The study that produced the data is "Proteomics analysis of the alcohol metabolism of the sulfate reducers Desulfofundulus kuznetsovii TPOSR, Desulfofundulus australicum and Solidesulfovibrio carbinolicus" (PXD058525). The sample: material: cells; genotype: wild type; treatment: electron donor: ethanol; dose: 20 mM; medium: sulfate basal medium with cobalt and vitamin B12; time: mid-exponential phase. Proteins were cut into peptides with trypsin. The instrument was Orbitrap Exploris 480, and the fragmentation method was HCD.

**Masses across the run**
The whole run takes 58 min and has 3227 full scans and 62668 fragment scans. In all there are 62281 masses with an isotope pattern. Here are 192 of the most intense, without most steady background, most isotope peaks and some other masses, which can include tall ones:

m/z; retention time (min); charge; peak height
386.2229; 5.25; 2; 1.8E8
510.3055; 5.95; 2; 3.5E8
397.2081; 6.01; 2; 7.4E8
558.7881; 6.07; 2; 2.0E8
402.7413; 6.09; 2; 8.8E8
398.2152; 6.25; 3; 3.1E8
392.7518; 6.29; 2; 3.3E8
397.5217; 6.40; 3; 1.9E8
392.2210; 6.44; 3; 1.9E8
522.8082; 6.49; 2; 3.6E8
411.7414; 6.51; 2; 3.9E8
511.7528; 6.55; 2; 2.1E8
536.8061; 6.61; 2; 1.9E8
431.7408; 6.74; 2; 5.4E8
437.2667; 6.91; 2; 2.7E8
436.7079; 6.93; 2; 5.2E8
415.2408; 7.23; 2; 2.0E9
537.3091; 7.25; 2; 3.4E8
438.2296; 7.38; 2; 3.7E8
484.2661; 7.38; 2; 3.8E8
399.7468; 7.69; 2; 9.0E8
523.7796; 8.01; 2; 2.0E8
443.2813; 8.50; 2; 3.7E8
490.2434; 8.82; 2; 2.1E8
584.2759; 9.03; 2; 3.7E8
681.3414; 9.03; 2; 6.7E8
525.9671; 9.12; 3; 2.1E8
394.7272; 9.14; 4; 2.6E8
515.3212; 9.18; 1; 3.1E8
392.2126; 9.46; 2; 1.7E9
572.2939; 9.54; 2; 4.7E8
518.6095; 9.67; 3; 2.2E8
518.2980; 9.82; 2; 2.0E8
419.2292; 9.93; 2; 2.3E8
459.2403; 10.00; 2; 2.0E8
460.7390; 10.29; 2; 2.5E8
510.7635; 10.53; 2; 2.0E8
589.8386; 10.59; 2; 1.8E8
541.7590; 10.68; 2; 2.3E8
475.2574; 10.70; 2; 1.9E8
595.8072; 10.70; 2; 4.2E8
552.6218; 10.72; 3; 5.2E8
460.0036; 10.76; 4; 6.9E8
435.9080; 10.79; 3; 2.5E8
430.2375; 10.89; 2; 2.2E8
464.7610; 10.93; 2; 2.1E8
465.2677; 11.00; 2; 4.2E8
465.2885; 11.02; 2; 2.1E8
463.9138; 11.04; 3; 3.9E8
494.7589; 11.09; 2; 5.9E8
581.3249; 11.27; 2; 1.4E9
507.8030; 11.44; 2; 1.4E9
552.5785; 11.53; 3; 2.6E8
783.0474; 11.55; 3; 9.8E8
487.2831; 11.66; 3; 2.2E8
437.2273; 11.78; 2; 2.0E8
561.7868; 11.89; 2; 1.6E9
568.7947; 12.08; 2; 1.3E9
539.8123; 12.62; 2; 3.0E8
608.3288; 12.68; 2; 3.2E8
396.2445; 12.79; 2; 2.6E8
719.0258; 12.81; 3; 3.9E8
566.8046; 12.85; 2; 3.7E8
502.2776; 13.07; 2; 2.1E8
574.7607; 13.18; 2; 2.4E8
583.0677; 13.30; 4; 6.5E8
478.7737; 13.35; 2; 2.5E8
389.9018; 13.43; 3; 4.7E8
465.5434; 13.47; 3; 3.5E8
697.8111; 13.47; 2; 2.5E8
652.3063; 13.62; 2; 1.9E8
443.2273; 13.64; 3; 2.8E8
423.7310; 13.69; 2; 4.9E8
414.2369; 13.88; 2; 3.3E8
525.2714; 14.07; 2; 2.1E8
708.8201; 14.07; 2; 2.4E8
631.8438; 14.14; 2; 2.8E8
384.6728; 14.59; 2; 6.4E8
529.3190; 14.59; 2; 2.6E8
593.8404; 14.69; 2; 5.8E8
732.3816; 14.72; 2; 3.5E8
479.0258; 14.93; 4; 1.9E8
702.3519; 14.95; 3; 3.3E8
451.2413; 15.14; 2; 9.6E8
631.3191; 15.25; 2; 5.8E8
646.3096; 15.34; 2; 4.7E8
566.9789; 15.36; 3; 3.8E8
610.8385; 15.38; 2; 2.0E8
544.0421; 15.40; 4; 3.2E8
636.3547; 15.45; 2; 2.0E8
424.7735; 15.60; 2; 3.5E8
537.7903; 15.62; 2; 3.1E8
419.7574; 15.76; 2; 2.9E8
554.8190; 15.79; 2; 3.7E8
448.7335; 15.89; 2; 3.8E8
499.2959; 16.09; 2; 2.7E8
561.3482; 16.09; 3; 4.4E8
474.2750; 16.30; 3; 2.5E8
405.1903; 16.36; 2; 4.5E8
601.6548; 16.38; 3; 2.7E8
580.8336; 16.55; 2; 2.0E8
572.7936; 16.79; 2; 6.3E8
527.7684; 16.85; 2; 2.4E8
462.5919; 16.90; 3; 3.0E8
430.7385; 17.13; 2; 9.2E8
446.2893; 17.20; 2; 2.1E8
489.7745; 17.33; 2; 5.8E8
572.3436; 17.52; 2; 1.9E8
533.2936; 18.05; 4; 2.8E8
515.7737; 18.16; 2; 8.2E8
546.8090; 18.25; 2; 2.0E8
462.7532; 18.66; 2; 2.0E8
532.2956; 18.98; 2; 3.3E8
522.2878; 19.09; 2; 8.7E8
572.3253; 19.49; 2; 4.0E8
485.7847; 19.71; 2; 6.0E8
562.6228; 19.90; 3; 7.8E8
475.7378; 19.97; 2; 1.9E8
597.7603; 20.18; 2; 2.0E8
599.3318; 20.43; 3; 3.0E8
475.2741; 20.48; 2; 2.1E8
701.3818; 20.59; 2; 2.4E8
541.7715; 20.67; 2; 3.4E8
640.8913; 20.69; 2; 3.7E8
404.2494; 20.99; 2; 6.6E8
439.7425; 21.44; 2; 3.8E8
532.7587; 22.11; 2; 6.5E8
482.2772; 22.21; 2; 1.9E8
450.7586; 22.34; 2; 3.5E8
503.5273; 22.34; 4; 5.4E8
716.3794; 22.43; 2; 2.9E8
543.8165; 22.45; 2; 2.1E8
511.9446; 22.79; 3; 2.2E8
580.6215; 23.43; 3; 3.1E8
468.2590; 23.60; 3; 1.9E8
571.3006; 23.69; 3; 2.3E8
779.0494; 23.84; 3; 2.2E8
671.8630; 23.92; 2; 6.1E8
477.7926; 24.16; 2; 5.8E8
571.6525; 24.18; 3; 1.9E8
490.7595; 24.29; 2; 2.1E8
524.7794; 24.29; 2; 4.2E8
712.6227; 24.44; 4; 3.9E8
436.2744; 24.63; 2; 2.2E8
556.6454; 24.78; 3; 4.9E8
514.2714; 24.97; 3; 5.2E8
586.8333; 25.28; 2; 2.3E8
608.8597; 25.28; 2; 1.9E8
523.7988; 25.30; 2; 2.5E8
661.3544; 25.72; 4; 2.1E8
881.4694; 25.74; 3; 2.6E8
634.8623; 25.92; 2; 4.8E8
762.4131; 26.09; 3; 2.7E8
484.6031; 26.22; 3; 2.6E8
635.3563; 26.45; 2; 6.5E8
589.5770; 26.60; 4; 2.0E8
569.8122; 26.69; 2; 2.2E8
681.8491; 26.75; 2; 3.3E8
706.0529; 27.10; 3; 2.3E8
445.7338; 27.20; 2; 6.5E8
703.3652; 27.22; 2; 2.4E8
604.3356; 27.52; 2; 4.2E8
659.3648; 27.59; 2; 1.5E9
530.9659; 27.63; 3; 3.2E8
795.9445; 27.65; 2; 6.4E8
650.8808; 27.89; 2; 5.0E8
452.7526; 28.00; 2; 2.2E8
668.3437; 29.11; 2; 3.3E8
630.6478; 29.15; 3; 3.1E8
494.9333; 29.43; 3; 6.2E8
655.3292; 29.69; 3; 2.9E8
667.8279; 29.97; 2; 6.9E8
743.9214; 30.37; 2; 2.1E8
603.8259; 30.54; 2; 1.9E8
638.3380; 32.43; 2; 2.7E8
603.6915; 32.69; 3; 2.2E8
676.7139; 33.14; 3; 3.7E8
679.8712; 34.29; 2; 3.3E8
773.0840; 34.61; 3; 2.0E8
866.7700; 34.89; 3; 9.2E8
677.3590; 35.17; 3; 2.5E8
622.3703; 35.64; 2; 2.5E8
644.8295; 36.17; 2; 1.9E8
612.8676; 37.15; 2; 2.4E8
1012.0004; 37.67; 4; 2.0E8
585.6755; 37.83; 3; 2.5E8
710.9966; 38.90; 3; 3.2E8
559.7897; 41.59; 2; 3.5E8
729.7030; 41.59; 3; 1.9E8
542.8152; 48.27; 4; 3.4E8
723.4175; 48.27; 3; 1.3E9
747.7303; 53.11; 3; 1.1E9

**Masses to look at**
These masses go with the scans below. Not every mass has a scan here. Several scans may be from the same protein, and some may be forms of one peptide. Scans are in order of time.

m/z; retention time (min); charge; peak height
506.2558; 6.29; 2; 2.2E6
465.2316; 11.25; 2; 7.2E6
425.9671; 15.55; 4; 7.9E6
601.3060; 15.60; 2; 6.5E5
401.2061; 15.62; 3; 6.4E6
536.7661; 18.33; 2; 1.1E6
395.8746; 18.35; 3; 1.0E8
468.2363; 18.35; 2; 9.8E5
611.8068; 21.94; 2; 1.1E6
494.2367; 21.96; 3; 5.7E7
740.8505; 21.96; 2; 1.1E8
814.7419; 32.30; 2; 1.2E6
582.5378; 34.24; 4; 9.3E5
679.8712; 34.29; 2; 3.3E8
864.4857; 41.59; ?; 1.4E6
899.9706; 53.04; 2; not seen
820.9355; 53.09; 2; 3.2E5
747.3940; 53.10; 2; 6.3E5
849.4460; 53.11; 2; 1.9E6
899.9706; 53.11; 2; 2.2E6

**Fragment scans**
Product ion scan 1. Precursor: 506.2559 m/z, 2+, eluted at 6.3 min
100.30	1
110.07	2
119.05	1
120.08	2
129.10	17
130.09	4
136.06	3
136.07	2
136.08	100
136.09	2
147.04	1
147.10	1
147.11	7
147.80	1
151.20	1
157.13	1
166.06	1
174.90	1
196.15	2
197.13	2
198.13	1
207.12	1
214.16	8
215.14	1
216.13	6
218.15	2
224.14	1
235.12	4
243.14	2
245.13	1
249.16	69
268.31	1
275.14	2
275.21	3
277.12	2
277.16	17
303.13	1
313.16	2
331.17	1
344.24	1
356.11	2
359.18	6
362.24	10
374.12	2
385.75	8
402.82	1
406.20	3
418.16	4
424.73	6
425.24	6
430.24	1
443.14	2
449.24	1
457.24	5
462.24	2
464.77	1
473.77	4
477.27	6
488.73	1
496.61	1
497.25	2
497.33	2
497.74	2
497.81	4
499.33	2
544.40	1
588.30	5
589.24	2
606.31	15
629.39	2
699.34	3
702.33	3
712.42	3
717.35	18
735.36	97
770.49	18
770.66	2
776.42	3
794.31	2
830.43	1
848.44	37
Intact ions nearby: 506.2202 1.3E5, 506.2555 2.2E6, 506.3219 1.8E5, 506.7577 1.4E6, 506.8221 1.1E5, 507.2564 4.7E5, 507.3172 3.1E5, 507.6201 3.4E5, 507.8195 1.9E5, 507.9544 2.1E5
Peak identities:
mz,ion
147.11,y1+
275.21,y2+
362.24,y3+
477.27,y4+
606.31,y5+
735.36,y6+
848.44,y7+
424.73,y7++
277.16,b2+
406.20,b3+
129.10,y1-H2O+
130.09,y1-NH3+
588.30,y5-H2O+
717.35,y6-H2O+
359.18,y6-H2O++
830.43,y7-H2O+
249.16,a2+
497.25,p-H2O++
497.74,p-NH3++
198.13,SK-H2O internal
215.14,LE-CO internal
216.13,SK internal
243.14,LE internal
356.11,EED-H2O internal
374.12,EED internal
136.08,imm Y
Best hit: YLEEDSKK (almost certain, 99%)

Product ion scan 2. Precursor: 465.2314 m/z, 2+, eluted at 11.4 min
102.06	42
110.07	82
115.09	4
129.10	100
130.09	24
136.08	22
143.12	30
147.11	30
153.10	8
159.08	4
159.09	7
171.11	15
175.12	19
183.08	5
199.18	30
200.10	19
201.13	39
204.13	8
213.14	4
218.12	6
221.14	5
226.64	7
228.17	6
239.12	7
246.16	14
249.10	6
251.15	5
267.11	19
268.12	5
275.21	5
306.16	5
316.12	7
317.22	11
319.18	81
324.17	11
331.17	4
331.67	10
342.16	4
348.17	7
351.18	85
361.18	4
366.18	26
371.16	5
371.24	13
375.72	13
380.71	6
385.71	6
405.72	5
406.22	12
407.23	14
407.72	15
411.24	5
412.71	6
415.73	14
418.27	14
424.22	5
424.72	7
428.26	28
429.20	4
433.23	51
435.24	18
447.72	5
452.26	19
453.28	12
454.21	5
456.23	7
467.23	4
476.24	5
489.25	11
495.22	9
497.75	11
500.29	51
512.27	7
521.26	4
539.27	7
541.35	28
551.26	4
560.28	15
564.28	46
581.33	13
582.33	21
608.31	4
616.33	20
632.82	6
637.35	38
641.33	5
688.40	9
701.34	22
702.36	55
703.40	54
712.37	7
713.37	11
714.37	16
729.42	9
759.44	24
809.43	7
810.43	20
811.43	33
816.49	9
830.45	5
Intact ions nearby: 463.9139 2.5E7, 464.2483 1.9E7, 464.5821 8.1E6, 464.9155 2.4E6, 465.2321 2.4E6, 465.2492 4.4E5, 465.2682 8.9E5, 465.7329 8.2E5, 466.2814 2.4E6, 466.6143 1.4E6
Peak identities:
mz,ion
175.12,y1+
435.24,y3+
564.28,y4+
701.34,y5+
351.18,y5++
407.72,y6++
366.18,b3+
495.22,b4+
608.31,b5+
371.24,y3-CH4SO+
500.29,y4-CH4SO+
637.35,y5-CH4SO+
319.18,y5-CH4SO++
375.72,y6-CH4SO++
348.17,b3-H2O+
201.13,a2+
467.23,a4+
433.23,p-CH4SO++
456.23,p-H2O++
102.06,imm E
110.07,imm H
Best hit: DLHELM(ox)R (almost certain, 99%)
Apparently also in the isolation window: KSVHEPMYTGLK/3 at m/z 463.91, with y1+ 147.11, y3+ 317.22, y4+ 418.27, b4+ 452.26, y6+ 712.37, y7+ 809.43

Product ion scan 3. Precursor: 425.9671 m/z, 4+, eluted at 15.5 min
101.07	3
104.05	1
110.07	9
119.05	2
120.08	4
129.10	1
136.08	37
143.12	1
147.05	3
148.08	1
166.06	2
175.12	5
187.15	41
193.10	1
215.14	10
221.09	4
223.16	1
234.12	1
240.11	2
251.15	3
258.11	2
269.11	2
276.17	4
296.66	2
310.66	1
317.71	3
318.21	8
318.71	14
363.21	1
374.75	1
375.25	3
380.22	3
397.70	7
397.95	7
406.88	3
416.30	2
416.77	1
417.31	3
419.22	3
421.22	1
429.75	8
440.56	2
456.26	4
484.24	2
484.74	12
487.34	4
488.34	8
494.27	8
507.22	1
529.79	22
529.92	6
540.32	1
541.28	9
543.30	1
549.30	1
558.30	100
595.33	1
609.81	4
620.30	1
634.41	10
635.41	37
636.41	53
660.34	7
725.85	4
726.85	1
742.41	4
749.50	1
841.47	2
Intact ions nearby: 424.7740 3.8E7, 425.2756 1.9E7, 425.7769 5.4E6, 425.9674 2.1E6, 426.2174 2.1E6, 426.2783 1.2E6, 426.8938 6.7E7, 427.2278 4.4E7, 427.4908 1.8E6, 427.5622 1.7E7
Peak identities:
mz,ion
175.12,y1+
276.17,y2+
419.22,y6++
484.74,y7++
541.28,y8++
609.81,y9++
406.88,y9+++
660.34,y10++
440.56,y10+++
725.85,y11++
484.24,y11+++
529.92,y12+++
397.70,y12++++
251.15,b2+
620.30,b5+
310.66,b5++
223.16,a2+
104.05,imm M
110.07,imm H
120.08,imm F
397.95,y12++++ isotope
Best hit: LHMTHIMFREETR (almost certain, 99%)

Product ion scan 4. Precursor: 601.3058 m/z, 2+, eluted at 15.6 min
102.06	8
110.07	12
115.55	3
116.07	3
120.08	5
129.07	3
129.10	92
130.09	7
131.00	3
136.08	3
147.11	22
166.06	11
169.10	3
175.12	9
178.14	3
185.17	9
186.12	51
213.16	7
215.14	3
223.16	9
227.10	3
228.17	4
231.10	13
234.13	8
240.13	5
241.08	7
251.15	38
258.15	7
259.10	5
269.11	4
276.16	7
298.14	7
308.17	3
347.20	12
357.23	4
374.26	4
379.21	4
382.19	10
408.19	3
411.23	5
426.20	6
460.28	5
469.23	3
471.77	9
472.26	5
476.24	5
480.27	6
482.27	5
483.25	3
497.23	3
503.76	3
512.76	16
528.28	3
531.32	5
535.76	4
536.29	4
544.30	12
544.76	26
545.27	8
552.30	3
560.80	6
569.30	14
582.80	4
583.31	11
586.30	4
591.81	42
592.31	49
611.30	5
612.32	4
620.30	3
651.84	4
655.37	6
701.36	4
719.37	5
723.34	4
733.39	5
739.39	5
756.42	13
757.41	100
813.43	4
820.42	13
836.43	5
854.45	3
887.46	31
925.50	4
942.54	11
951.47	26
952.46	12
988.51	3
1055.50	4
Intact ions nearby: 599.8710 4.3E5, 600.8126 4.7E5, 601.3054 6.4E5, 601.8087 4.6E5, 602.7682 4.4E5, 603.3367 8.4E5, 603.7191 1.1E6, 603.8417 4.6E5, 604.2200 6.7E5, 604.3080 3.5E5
Against scan 3, the neutral mass is about 499.24 Da lighter. Shared peaks include that scan's b2+, b5+ and y1+. Shifted by that mass, divided by the ion's charge: that scan's y11++ to 476.24 (y7++ here).
Peak identities:
mz,ion
175.12,y1+
469.23,y3+
719.37,y5+
820.42,y6+
951.47,y7+
476.24,y7++
544.76,y8++
251.15,b2+
382.19,b3+
620.30,b5+
733.39,b6+
655.37,y5-CH4SO+
756.42,y6-CH4SO+
887.46,y7-CH4SO+
512.76,y8-CH4SO++
535.76,y8-H2O++
223.16,a2+
569.30,p-CH4SO++
592.31,p-H2O++
110.07,imm H
120.08,imm F
Best hit: LHMTHIM(ox)FR (almost certain, 99%)

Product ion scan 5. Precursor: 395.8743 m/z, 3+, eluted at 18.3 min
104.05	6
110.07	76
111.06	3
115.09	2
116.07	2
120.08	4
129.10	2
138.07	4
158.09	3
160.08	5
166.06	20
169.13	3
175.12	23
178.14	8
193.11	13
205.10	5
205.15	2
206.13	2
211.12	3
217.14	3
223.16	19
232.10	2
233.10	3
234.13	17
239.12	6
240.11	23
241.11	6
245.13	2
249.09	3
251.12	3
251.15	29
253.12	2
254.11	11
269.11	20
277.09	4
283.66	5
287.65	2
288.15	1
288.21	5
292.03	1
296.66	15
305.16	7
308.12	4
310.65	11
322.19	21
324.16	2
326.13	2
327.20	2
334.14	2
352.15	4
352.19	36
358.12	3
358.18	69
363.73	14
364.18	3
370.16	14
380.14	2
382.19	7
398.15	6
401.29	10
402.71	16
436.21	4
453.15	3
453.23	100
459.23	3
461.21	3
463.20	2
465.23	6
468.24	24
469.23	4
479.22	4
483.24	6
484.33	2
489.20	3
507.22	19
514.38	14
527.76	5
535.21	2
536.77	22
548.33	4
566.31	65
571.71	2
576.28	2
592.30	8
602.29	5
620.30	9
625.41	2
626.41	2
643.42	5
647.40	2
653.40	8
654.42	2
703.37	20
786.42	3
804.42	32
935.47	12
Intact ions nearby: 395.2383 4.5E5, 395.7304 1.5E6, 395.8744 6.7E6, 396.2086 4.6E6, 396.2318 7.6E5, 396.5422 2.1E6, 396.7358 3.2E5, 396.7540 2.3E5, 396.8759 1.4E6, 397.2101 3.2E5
Against scan 4, the neutral mass is about 16.00 Da lighter. The peaks in common include scan 4's b2+, b3+, b5+ and y1+. Moved by the same mass, divided by the ion's charge: scan 4's y3+ to 453.23, y5+ to 703.37, y6+ to 804.42, y7+ to 935.47, y7++ to 468.24.
Peak identities:
mz,ion
175.12,y1+
322.19,y2+
453.23,y3+
566.31,y4+
283.66,y4++
703.37,y5+
352.19,y5++
804.42,y6+
402.71,y6++
935.47,y7+
468.24,y7++
536.77,y8++
358.18,y8+++
251.15,b2+
382.19,b3+
483.24,b4+
620.30,b5+
310.65,b5++
158.09,y1-NH3+
305.16,y2-NH3+
436.21,y3-NH3+
786.42,y6-H2O+
459.23,y7-H2O++
527.76,y8-H2O++
364.18,b3-H2O+
465.23,b4-H2O+
602.29,b5-H2O+
223.16,a2+
592.30,a5+
205.10,MT-CO internal
211.12,TH-CO internal
217.14,IM-CO internal
233.10,MT internal
239.12,TH internal
241.11,HM-CO internal
245.13,IM internal
269.11,HM internal
352.15,HMT-H2O internal
370.16,HMT internal
507.22,HMTH internal
104.05,imm M
110.07,imm H
120.08,imm F
Best hit: LHMTHIMFR (almost certain, 99%)

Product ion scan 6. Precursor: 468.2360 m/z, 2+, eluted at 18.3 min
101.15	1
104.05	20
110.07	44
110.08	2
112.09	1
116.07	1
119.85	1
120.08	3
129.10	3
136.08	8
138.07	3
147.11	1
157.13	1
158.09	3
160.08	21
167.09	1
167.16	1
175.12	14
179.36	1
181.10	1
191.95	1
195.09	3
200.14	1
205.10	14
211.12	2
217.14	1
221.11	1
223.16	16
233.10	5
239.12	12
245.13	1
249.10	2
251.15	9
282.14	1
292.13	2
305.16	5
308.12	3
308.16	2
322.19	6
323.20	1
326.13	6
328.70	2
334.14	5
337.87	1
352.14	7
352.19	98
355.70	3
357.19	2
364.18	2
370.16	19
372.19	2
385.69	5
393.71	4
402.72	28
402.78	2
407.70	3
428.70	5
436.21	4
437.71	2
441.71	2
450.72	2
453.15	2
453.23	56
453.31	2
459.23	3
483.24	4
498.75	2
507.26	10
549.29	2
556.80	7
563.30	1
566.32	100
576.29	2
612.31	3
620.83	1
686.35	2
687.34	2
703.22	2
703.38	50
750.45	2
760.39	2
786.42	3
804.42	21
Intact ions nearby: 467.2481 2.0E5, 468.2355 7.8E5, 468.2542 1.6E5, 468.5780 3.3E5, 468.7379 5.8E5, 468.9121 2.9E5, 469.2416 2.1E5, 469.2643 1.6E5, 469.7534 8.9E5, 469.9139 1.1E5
Against scan 5, this peptide measures about 250.14 Da lighter. The two peak together, so the shorter may have broken off the longer in the ion source. Shared peaks include that scan's y1+, y2+, y3+, y4+, y5+, y5++, y6+ and y6++. Shifted by that mass: that scan's b4+ to 233.10 (b2+ here), b5+ to 370.16 (b3+ here).
Peak identities:
mz,ion
175.12,y1+
322.19,y2+
453.23,y3+
566.32,y4+
703.38,y5+
352.19,y5++
804.42,y6+
402.72,y6++
233.10,b2+
370.16,b3+
483.24,b4+
158.09,y1-NH3+
305.16,y2-NH3+
436.21,y3-NH3+
549.29,y4-NH3+
686.35,y5-NH3+
786.42,y6-H2O+
393.71,y6-H2O++
352.14,b3-H2O+
205.10,a2+
459.23,p-H2O++
211.12,TH-CO internal
217.14,IM-CO internal
221.11,TH-H2O internal
223.16,HI-CO internal
239.12,TH internal
245.13,IM internal
251.15,HI internal
104.05,imm M
110.07,imm H
112.09,imm R-NH3
120.08,imm F
Best hit: MTHIMFR (almost certain, 99%)

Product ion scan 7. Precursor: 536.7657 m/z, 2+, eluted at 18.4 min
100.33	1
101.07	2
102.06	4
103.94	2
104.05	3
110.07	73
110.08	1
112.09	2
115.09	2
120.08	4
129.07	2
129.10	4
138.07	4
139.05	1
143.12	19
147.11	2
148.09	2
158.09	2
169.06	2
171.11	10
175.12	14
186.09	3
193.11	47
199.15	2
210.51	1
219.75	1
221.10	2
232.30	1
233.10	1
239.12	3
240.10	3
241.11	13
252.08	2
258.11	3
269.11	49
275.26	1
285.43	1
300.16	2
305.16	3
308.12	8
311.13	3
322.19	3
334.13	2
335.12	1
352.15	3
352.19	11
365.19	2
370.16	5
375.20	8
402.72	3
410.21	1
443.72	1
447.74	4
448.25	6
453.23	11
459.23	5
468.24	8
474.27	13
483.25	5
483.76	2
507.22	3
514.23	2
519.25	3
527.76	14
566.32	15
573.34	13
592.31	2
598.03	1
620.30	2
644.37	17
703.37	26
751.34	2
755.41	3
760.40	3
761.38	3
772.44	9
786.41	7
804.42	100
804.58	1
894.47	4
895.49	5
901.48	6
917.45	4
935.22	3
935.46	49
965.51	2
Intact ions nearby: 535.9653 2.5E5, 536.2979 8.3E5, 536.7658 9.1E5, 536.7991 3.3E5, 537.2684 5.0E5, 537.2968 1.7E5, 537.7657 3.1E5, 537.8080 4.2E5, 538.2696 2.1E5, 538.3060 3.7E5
Compared with scan 5, the neutral mass is about 113.08 Da lighter. The two peak together, so the shorter may have broken off the longer in the ion source. Recurring here: scan 5's y3+, y4+, y5+, y5++, y6+, y6++, y7+ and y7++. Shifted by that mass: that scan's b3+ to 269.11 (b2+ here), b4+ to 370.16 (b3+ here), b5+ to 507.22 (b4+ here).
Peak identities:
mz,ion
175.12,y1+
322.19,y2+
453.23,y3+
566.32,y4+
703.37,y5+
352.19,y5++
804.42,y6+
402.72,y6++
935.46,y7+
468.24,y7++
269.11,b2+
370.16,b3+
507.22,b4+
620.30,b5+
751.34,b6+
158.09,y1-NH3+
305.16,y2-NH3+
786.41,y6-H2O+
917.45,y7-H2O+
459.23,y7-H2O++
352.15,b3-H2O+
241.11,a2+
592.31,a5+
527.76,p-H2O++
221.10,TH-H2O internal
233.10,MT internal
239.12,TH internal
104.05,imm M
110.07,imm H
112.09,imm R-NH3
120.08,imm F
Best hit: HMTHIMFR (almost certain, 99%)

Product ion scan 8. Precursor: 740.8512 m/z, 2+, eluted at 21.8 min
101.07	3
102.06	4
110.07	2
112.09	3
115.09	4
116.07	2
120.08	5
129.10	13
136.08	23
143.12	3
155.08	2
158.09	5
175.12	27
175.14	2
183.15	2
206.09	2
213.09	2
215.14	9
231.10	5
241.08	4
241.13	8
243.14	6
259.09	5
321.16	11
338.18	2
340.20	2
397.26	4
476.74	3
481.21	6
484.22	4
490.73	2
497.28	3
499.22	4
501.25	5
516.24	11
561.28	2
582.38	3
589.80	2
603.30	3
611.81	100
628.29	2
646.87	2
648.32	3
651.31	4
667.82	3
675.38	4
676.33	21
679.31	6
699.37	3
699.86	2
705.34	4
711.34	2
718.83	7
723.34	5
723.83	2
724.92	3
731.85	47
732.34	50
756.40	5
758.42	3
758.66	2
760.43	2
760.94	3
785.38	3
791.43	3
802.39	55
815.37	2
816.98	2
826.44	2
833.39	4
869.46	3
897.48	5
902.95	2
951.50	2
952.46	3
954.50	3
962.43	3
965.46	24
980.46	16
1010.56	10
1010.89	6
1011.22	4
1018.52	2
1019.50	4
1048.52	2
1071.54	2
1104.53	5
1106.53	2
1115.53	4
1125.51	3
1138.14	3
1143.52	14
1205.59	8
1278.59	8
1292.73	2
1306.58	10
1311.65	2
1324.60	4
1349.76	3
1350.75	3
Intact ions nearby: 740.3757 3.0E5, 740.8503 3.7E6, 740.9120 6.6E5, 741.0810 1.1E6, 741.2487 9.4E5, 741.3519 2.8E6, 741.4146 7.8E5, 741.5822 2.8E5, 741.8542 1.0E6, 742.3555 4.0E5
Peak identities:
mz,ion
175.12,y1+
338.18,y2+
501.25,y3+
648.32,y4+
705.34,y5+
802.39,y6+
965.46,y7+
561.28,y8++
611.81,y9++
676.33,y10++
259.09,b2+
516.24,b4+
679.31,b5+
833.39,b7+
980.46,b8+
490.73,b8++
1143.52,b9+
1306.58,b10+
158.09,y1-NH3+
321.16,y2-NH3+
484.22,y3-NH3+
1104.53,y8-NH3+
1205.59,y9-NH3+
603.30,y9-NH3++
667.82,y10-NH3++
241.08,b2-H2O+
499.22,b4-NH3+
815.37,b7-H2O+
962.43,b8-H2O+
1125.51,b9-H2O+
102.06,a1+
231.10,a2+
651.31,a5+
952.46,a8+
1115.53,a9+
731.85,p-H2O++
732.34,p-NH3++
155.08,PG internal
112.09,imm R-NH3
120.08,imm F
136.08,imm Y
Best hit: EETRYPGFYYR (almost certain, 99%)

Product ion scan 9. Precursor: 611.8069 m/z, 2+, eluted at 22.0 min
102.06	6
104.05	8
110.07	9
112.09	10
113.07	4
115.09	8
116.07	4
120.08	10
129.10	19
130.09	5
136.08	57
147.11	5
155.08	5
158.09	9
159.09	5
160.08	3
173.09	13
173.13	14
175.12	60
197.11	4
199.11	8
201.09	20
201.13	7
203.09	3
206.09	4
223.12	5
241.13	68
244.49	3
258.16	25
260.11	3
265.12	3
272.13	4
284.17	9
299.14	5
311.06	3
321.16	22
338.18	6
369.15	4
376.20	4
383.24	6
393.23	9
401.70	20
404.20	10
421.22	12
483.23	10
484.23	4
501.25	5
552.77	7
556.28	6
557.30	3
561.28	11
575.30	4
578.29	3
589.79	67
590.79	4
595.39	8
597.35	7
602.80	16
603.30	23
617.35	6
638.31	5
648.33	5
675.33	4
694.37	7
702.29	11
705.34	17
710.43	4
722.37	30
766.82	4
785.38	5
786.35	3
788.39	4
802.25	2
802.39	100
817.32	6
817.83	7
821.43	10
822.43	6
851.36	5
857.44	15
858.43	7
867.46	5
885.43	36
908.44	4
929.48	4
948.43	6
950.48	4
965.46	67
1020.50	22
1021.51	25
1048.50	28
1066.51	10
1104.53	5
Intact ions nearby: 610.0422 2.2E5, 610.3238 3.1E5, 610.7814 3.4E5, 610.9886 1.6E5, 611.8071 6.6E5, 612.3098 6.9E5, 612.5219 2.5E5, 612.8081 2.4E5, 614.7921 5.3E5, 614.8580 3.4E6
Against scan 8, the neutral mass is about 258.09 Da lighter. The two peak together, so the shorter may have broken off the longer in the ion source. Shared peaks include that scan's y1+, y2+, y3+, y5+, y6+, y7+ and y8++. Moved by the same mass: that scan's b4+ to 258.16 (b2+ here), b5+ to 421.22 (b3+ here), b7+ to 575.30 (b5+ here), b8+ to 722.37 (b6+ here), b9+ to 885.43 (b7+ here).
Peak identities:
mz,ion
175.12,y1+
338.18,y2+
501.25,y3+
705.34,y5+
802.39,y6+
401.70,y6++
965.46,y7+
483.23,y7++
561.28,y8++
258.16,b2+
421.22,b3+
575.30,b5+
722.37,b6+
885.43,b7+
1048.50,b8+
158.09,y1-NH3+
321.16,y2-NH3+
948.43,y7-NH3+
1104.53,y8-NH3+
552.77,y8-NH3++
241.13,b2-NH3+
404.20,b3-NH3+
393.23,a3+
694.37,a6+
857.44,a7+
1020.50,a8+
602.80,p-H2O++
155.08,PG internal
112.09,imm R-NH3
120.08,imm F
136.08,imm Y
603.30,p-H2O++ isotope
1021.51,a8+ isotope
Best hit: TRYPGFYYR (almost certain, 99%)

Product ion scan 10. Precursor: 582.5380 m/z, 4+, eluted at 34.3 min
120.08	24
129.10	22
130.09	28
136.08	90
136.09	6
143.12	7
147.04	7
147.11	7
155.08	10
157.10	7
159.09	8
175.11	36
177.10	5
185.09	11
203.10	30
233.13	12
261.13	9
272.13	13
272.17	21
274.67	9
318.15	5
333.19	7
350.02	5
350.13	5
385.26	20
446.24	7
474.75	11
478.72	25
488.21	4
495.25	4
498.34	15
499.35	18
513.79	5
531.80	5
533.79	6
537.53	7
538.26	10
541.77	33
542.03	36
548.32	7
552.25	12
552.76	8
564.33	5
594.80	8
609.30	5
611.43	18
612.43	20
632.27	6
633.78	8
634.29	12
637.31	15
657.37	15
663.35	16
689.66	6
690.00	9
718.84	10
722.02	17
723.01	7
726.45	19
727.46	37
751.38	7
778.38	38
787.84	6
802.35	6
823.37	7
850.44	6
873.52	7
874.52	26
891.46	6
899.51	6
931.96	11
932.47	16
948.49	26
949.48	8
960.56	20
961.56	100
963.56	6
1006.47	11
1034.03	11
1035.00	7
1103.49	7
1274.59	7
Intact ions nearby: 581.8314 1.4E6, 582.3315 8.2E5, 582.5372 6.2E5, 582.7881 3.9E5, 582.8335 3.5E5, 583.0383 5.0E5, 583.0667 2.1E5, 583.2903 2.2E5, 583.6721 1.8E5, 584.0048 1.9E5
Peak identities:
mz,ion
147.11,y1+
333.19,y2+
548.32,y4+
274.67,y4++
663.35,y5+
778.38,y6+
891.46,y7+
446.24,y7++
948.49,y8+
474.75,y8++
850.44,y14++
931.96,y15++
722.02,y18+++
541.77,y18++++
261.13,b2+
318.15,b3+
633.78,b10++
718.84,b12++
129.10,y1-H2O+
130.09,y1-NH3+
233.13,a2+
120.08,imm F
136.08,imm Y
159.09,imm W
542.03,y18++++ isotope
Best hit: YPGFYYRGDFLGLDDSKWK (almost certain, 99%)
Apparently also in the isolation window: TTSFDLLLPR/2 at m/z 581.83, with b2+ 203.10, y2+ 272.17, y3+ 385.26, y4+ 498.34, y5+ 611.43, y6+ 726.45, y8+ 960.56

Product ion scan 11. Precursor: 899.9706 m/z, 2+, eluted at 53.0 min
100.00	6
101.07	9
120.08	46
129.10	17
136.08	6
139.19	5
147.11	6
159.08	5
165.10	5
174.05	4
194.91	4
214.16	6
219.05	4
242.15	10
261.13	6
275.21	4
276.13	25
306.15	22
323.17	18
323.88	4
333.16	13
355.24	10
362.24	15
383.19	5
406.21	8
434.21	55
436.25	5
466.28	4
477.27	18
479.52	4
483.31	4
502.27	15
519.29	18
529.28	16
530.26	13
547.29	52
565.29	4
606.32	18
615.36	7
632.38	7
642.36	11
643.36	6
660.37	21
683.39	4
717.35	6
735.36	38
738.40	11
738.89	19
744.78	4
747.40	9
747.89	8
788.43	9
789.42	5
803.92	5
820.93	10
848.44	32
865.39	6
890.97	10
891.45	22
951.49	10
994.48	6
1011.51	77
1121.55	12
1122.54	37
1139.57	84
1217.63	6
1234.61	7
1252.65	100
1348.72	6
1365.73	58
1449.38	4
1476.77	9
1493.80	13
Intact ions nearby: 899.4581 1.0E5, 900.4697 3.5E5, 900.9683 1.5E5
Against scan 1, this peptide measures about 787.43 Da heavier. Recurring here: that scan's y1+, y2+, y3+, y4+, y5+, y6+ and y7+.
Peak identities:
mz,ion
147.11,y1+
275.21,y2+
362.24,y3+
477.27,y4+
606.32,y5+
735.36,y6+
848.44,y7+
1011.51,y8+
1139.57,y9+
1252.65,y10+
1365.73,y11+
1493.80,y12+
747.40,y12++
820.93,y13++
159.08,b2+
306.15,b3+
434.21,b4+
547.29,b5+
660.37,b6+
788.43,b7+
951.49,b8+
129.10,y1-H2O+
717.35,y6-H2O+
994.48,y8-NH3+
1121.55,y9-H2O+
1122.54,y9-NH3+
1348.72,y11-NH3+
1476.77,y12-NH3+
738.40,y12-H2O++
738.89,y12-NH3++
529.28,b5-H2O+
530.26,b5-NH3+
642.36,b6-H2O+
643.36,b6-NH3+
406.21,a4+
519.29,a5+
632.38,a6+
890.97,p-H2O++
891.45,p-NH3++
214.16,QL-CO internal
242.15,QL internal
276.13,FQ internal
333.16,GFQ internal
355.24,QLL internal
101.07,imm Q
120.08,imm F
136.08,imm Y
Best hit: TGFQLLQYLEEDSKK (almost certain, 99%)

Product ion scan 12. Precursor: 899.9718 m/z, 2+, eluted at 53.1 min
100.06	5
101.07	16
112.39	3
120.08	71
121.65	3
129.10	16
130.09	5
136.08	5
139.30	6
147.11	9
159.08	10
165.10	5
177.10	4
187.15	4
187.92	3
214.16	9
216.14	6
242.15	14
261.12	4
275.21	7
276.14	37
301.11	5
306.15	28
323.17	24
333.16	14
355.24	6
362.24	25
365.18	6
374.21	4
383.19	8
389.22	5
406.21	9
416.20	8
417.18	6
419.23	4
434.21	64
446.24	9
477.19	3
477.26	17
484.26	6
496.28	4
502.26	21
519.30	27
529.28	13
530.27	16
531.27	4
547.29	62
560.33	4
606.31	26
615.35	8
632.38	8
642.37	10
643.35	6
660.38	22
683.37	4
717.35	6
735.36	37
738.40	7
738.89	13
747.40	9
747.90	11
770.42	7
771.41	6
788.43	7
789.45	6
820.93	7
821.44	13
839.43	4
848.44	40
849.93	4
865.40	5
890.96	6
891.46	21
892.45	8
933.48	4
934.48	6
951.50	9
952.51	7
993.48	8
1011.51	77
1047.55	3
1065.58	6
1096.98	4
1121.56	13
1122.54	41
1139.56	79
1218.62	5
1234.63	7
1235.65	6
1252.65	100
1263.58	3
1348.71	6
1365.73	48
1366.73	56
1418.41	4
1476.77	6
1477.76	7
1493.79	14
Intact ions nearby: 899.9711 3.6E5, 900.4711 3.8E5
Same precursor as scan 11 and at about the same time. The peaks in common include scan 11's y7+, y8+, y9+, y10+, y11+, y12+, y12++ and y13++.
Peak identities:
mz,ion
147.11,y1+
275.21,y2+
362.24,y3+
477.26,y4+
606.31,y5+
735.36,y6+
848.44,y7+
1011.51,y8+
1139.56,y9+
1252.65,y10+
1365.73,y11+
683.37,y11++
1493.79,y12+
747.40,y12++
820.93,y13++
159.08,b2+
306.15,b3+
434.21,b4+
547.29,b5+
660.38,b6+
788.43,b7+
951.50,b8+
129.10,y1-H2O+
130.09,y1-NH3+
717.35,y6-H2O+
993.48,y8-H2O+
1121.56,y9-H2O+
1122.54,y9-NH3+
1234.63,y10-H2O+
1348.71,y11-NH3+
1476.77,y12-NH3+
738.40,y12-H2O++
738.89,y12-NH3++
416.20,b4-H2O+
417.18,b4-NH3+
529.28,b5-H2O+
642.37,b6-H2O+
643.35,b6-NH3+
770.42,b7-H2O+
771.41,b7-NH3+
933.48,b8-H2O+
934.48,b8-NH3+
1047.55,b9-NH3+
406.21,a4+
519.30,a5+
632.38,a6+
890.96,p-H2O++
891.46,p-NH3++
214.16,QL-CO internal
216.14,SK internal
242.15,QL internal
276.14,FQ internal
333.16,GFQ internal
355.24,QLL internal
389.22,FQL internal
446.24,GFQL internal
101.07,imm Q
120.08,imm F
136.08,imm Y
821.44,y13++ isotope
1366.73,y11+ isotope
1477.76,y12-NH3+ isotope
Best hit: TGFQLLQYLEEDSKK (almost certain, 99%)

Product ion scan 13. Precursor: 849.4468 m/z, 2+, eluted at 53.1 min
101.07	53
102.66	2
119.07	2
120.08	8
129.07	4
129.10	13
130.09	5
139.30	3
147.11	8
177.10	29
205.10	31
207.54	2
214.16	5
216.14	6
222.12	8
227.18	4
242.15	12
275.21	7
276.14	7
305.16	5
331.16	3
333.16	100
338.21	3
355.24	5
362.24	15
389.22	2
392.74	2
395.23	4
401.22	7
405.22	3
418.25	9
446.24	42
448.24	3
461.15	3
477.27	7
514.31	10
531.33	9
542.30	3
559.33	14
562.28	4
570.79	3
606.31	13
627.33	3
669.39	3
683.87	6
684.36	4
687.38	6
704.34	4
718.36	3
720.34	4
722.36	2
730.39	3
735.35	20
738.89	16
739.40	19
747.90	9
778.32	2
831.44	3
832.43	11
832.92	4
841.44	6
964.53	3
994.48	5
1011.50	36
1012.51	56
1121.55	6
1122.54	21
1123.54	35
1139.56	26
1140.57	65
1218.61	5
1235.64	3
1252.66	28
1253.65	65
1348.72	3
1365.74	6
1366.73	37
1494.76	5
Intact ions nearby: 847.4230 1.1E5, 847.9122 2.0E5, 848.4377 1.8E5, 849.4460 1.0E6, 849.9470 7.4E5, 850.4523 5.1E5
Against scan 11, this peptide measures about 101.05 Da lighter. The peaks in common include that scan's y3+, y4+, y5+, y6+, y8+, y9+, y10+ and y11+. Moved by the same mass: scan 11's b3+ to 205.10 (b2+ here), b4+ to 333.16 (b3+ here), b5+ to 446.24 (b4+ here), b6+ to 559.33 (b5+ here), b7+ to 687.38 (b6+ here).
Peak identities:
mz,ion
147.11,y1+
275.21,y2+
362.24,y3+
477.27,y4+
606.31,y5+
735.35,y6+
1011.50,y8+
1139.56,y9+
1252.66,y10+
1365.74,y11+
205.10,b2+
333.16,b3+
446.24,b4+
559.33,b5+
687.38,b6+
129.10,y1-H2O+
130.09,y1-NH3+
994.48,y8-NH3+
1121.55,y9-H2O+
1122.54,y9-NH3+
1235.64,y10-NH3+
1348.72,y11-NH3+
738.89,y12-NH3++
542.30,b5-NH3+
669.39,b6-H2O+
832.43,b7-H2O+
177.10,a2+
305.16,a3+
418.25,a4+
531.33,a5+
214.16,QL-CO internal
216.14,SK internal
227.18,LL internal
242.15,QL internal
276.14,FQ internal
331.16,DSK internal
355.24,QLL internal
389.22,FQL internal
405.22,LQY internal
101.07,imm Q
120.08,imm F
739.40,y12-NH3++ isotope
Best hit: GFQLLQYLEEDSKK (almost certain, 99%)

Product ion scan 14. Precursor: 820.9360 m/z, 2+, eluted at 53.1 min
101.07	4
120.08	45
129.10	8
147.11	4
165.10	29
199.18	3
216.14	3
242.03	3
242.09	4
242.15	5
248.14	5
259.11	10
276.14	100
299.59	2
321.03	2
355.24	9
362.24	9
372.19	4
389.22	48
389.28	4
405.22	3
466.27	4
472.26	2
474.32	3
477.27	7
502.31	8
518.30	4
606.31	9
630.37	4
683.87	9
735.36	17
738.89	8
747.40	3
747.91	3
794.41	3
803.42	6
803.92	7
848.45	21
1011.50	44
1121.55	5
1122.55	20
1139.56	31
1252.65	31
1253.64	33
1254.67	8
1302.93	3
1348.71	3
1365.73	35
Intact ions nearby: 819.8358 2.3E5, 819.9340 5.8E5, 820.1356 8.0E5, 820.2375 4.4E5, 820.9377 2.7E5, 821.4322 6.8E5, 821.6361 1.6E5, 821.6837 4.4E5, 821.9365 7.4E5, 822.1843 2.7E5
Compared with scan 13, this peptide measures about 57.02 Da lighter. Recurring here: that scan's y3+, y4+, y5+, y6+, y8+, y9+, y10+ and y11+. Moved by the same mass: scan 13's b3+ to 276.14 (b2+ here), b4+ to 389.22 (b3+ here), b5+ to 502.31 (b4+ here), b6+ to 630.37 (b5+ here).
Peak identities:
mz,ion
147.11,y1+
362.24,y3+
477.27,y4+
606.31,y5+
735.36,y6+
848.45,y7+
1011.50,y8+
1139.56,y9+
1252.65,y10+
1365.73,y11+
747.40,y12++
276.14,b2+
389.22,b3+
502.31,b4+
630.37,b5+
129.10,y1-H2O+
1121.55,y9-H2O+
1122.55,y9-NH3+
1348.71,y11-NH3+
738.89,y12-NH3++
259.11,b2-NH3+
372.19,b3-NH3+
248.14,a2+
216.14,SK internal
242.15,QL internal
355.24,QLL internal
405.22,LQY internal
518.30,LLQY internal
101.07,imm Q
120.08,imm F
Best hit: FQLLQYLEEDSKK (almost certain, 99%)

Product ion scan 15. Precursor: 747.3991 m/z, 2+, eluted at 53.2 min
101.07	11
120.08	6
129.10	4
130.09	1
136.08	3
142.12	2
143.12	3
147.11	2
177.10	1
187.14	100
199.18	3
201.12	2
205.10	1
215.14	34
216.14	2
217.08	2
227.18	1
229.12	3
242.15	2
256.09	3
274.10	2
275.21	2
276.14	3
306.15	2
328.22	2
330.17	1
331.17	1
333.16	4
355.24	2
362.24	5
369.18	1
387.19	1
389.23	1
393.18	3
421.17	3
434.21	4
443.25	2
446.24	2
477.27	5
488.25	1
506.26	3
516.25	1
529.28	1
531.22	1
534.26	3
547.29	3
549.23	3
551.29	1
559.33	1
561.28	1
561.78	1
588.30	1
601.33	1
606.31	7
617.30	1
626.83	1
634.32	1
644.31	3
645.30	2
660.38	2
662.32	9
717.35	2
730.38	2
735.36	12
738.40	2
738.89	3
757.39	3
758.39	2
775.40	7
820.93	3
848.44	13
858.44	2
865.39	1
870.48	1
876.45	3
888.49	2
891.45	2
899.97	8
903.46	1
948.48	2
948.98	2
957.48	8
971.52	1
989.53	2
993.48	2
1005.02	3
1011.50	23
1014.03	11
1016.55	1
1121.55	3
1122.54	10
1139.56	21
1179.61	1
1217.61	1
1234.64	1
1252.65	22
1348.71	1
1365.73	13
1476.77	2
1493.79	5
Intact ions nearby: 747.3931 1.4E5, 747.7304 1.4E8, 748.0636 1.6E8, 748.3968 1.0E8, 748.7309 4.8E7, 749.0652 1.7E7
Against scan 14, the neutral mass is about 147.07 Da lighter. The peaks in common include scan 14's y4+, y5+, y6+, y7+, y8+, y9+, y10+ and y11+. Moved by the same mass: that scan's b3+ to 242.15 (b2+ here), b4+ to 355.24 (b3+ here).
Peak identities:
mz,ion
147.11,y1+
275.21,y2+
362.24,y3+
477.27,y4+
606.31,y5+
735.36,y6+
848.44,y7+
1011.50,y8+
1139.56,y9+
1252.65,y10+
626.83,y10++
1365.73,y11+
242.15,b2+
355.24,b3+
888.49,b7+
129.10,y1-H2O+
130.09,y1-NH3+
588.30,y5-H2O+
717.35,y6-H2O+
1121.55,y9-H2O+
1122.54,y9-NH3+
561.28,y9-H2O++
561.78,y9-NH3++
1234.64,y10-H2O+
1348.71,y11-NH3+
870.48,b7-H2O+
101.07,a1+
738.40,p-H2O++
738.89,p-NH3++
1493.79,p+
534.26,QYLE internal
136.08,imm Y
Best hit: QLLQYLEEDSKK (almost certain, 99%)

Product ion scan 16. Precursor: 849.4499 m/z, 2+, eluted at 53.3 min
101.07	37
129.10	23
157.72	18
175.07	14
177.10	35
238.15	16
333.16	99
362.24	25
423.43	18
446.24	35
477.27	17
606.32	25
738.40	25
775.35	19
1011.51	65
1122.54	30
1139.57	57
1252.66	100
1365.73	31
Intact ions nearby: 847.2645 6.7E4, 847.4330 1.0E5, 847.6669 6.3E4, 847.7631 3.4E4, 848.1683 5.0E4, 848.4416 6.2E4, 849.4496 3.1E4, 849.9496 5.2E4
Same precursor as scan 13 and at about the same time. Recurring here: scan 13's b4+, y3+, y4+, y5+, y8+, y9+, y10+ and y11+.
Peak identities:
mz,ion
362.24,y3+
477.27,y4+
606.32,y5+
1011.51,y8+
1139.57,y9+
1252.66,y10+
1365.73,y11+
333.16,b3+
446.24,b4+
129.10,y1-H2O+
1122.54,y9-NH3+
738.40,y12-H2O++
177.10,a2+
101.07,imm Q
Best hit: GFQLLQYLEEDSKK (almost certain, 99%)

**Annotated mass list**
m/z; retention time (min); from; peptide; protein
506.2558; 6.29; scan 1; YLEEDSKK; aprA
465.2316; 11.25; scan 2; DLHELM(ox)R; aprA
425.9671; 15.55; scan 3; LHMTHIMFREETR; aprA
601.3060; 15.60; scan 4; LHMTHIM(ox)FR; aprA
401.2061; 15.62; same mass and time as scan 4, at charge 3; LHMTHIM(ox)FR; aprA
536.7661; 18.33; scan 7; HMTHIMFR; aprA
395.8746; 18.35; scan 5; LHMTHIMFR; aprA
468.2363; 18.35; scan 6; MTHIMFR; aprA
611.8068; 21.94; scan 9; TRYPGFYYR; aprA
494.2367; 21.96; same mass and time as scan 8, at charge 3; EETRYPGFYYR; aprA
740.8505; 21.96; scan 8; EETRYPGFYYR; aprA
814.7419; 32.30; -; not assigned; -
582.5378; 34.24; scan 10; YPGFYYRGDFLGLDDSKWK; aprA
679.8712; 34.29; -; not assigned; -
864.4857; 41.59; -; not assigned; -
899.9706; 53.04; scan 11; TGFQLLQYLEEDSKK; aprA
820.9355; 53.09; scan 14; FQLLQYLEEDSKK; aprA
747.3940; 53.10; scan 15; QLLQYLEEDSKK; aprA
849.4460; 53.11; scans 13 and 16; GFQLLQYLEEDSKK; aprA
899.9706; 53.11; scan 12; TGFQLLQYLEEDSKK; aprA

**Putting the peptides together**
- Scans 1, 2, 3, 4, 5, 6, 7, 8, 9, 10, 11, 12, 13, 14, 15 and 16: 13 peptides of Adenylyl-sulfate reductase subunit alpha (aprA, A0A4P6HRV0, Solidesulfovibrio carbinolicus). These scans cover residues 568-582, 587-593 and 606-637 of its 666 residues.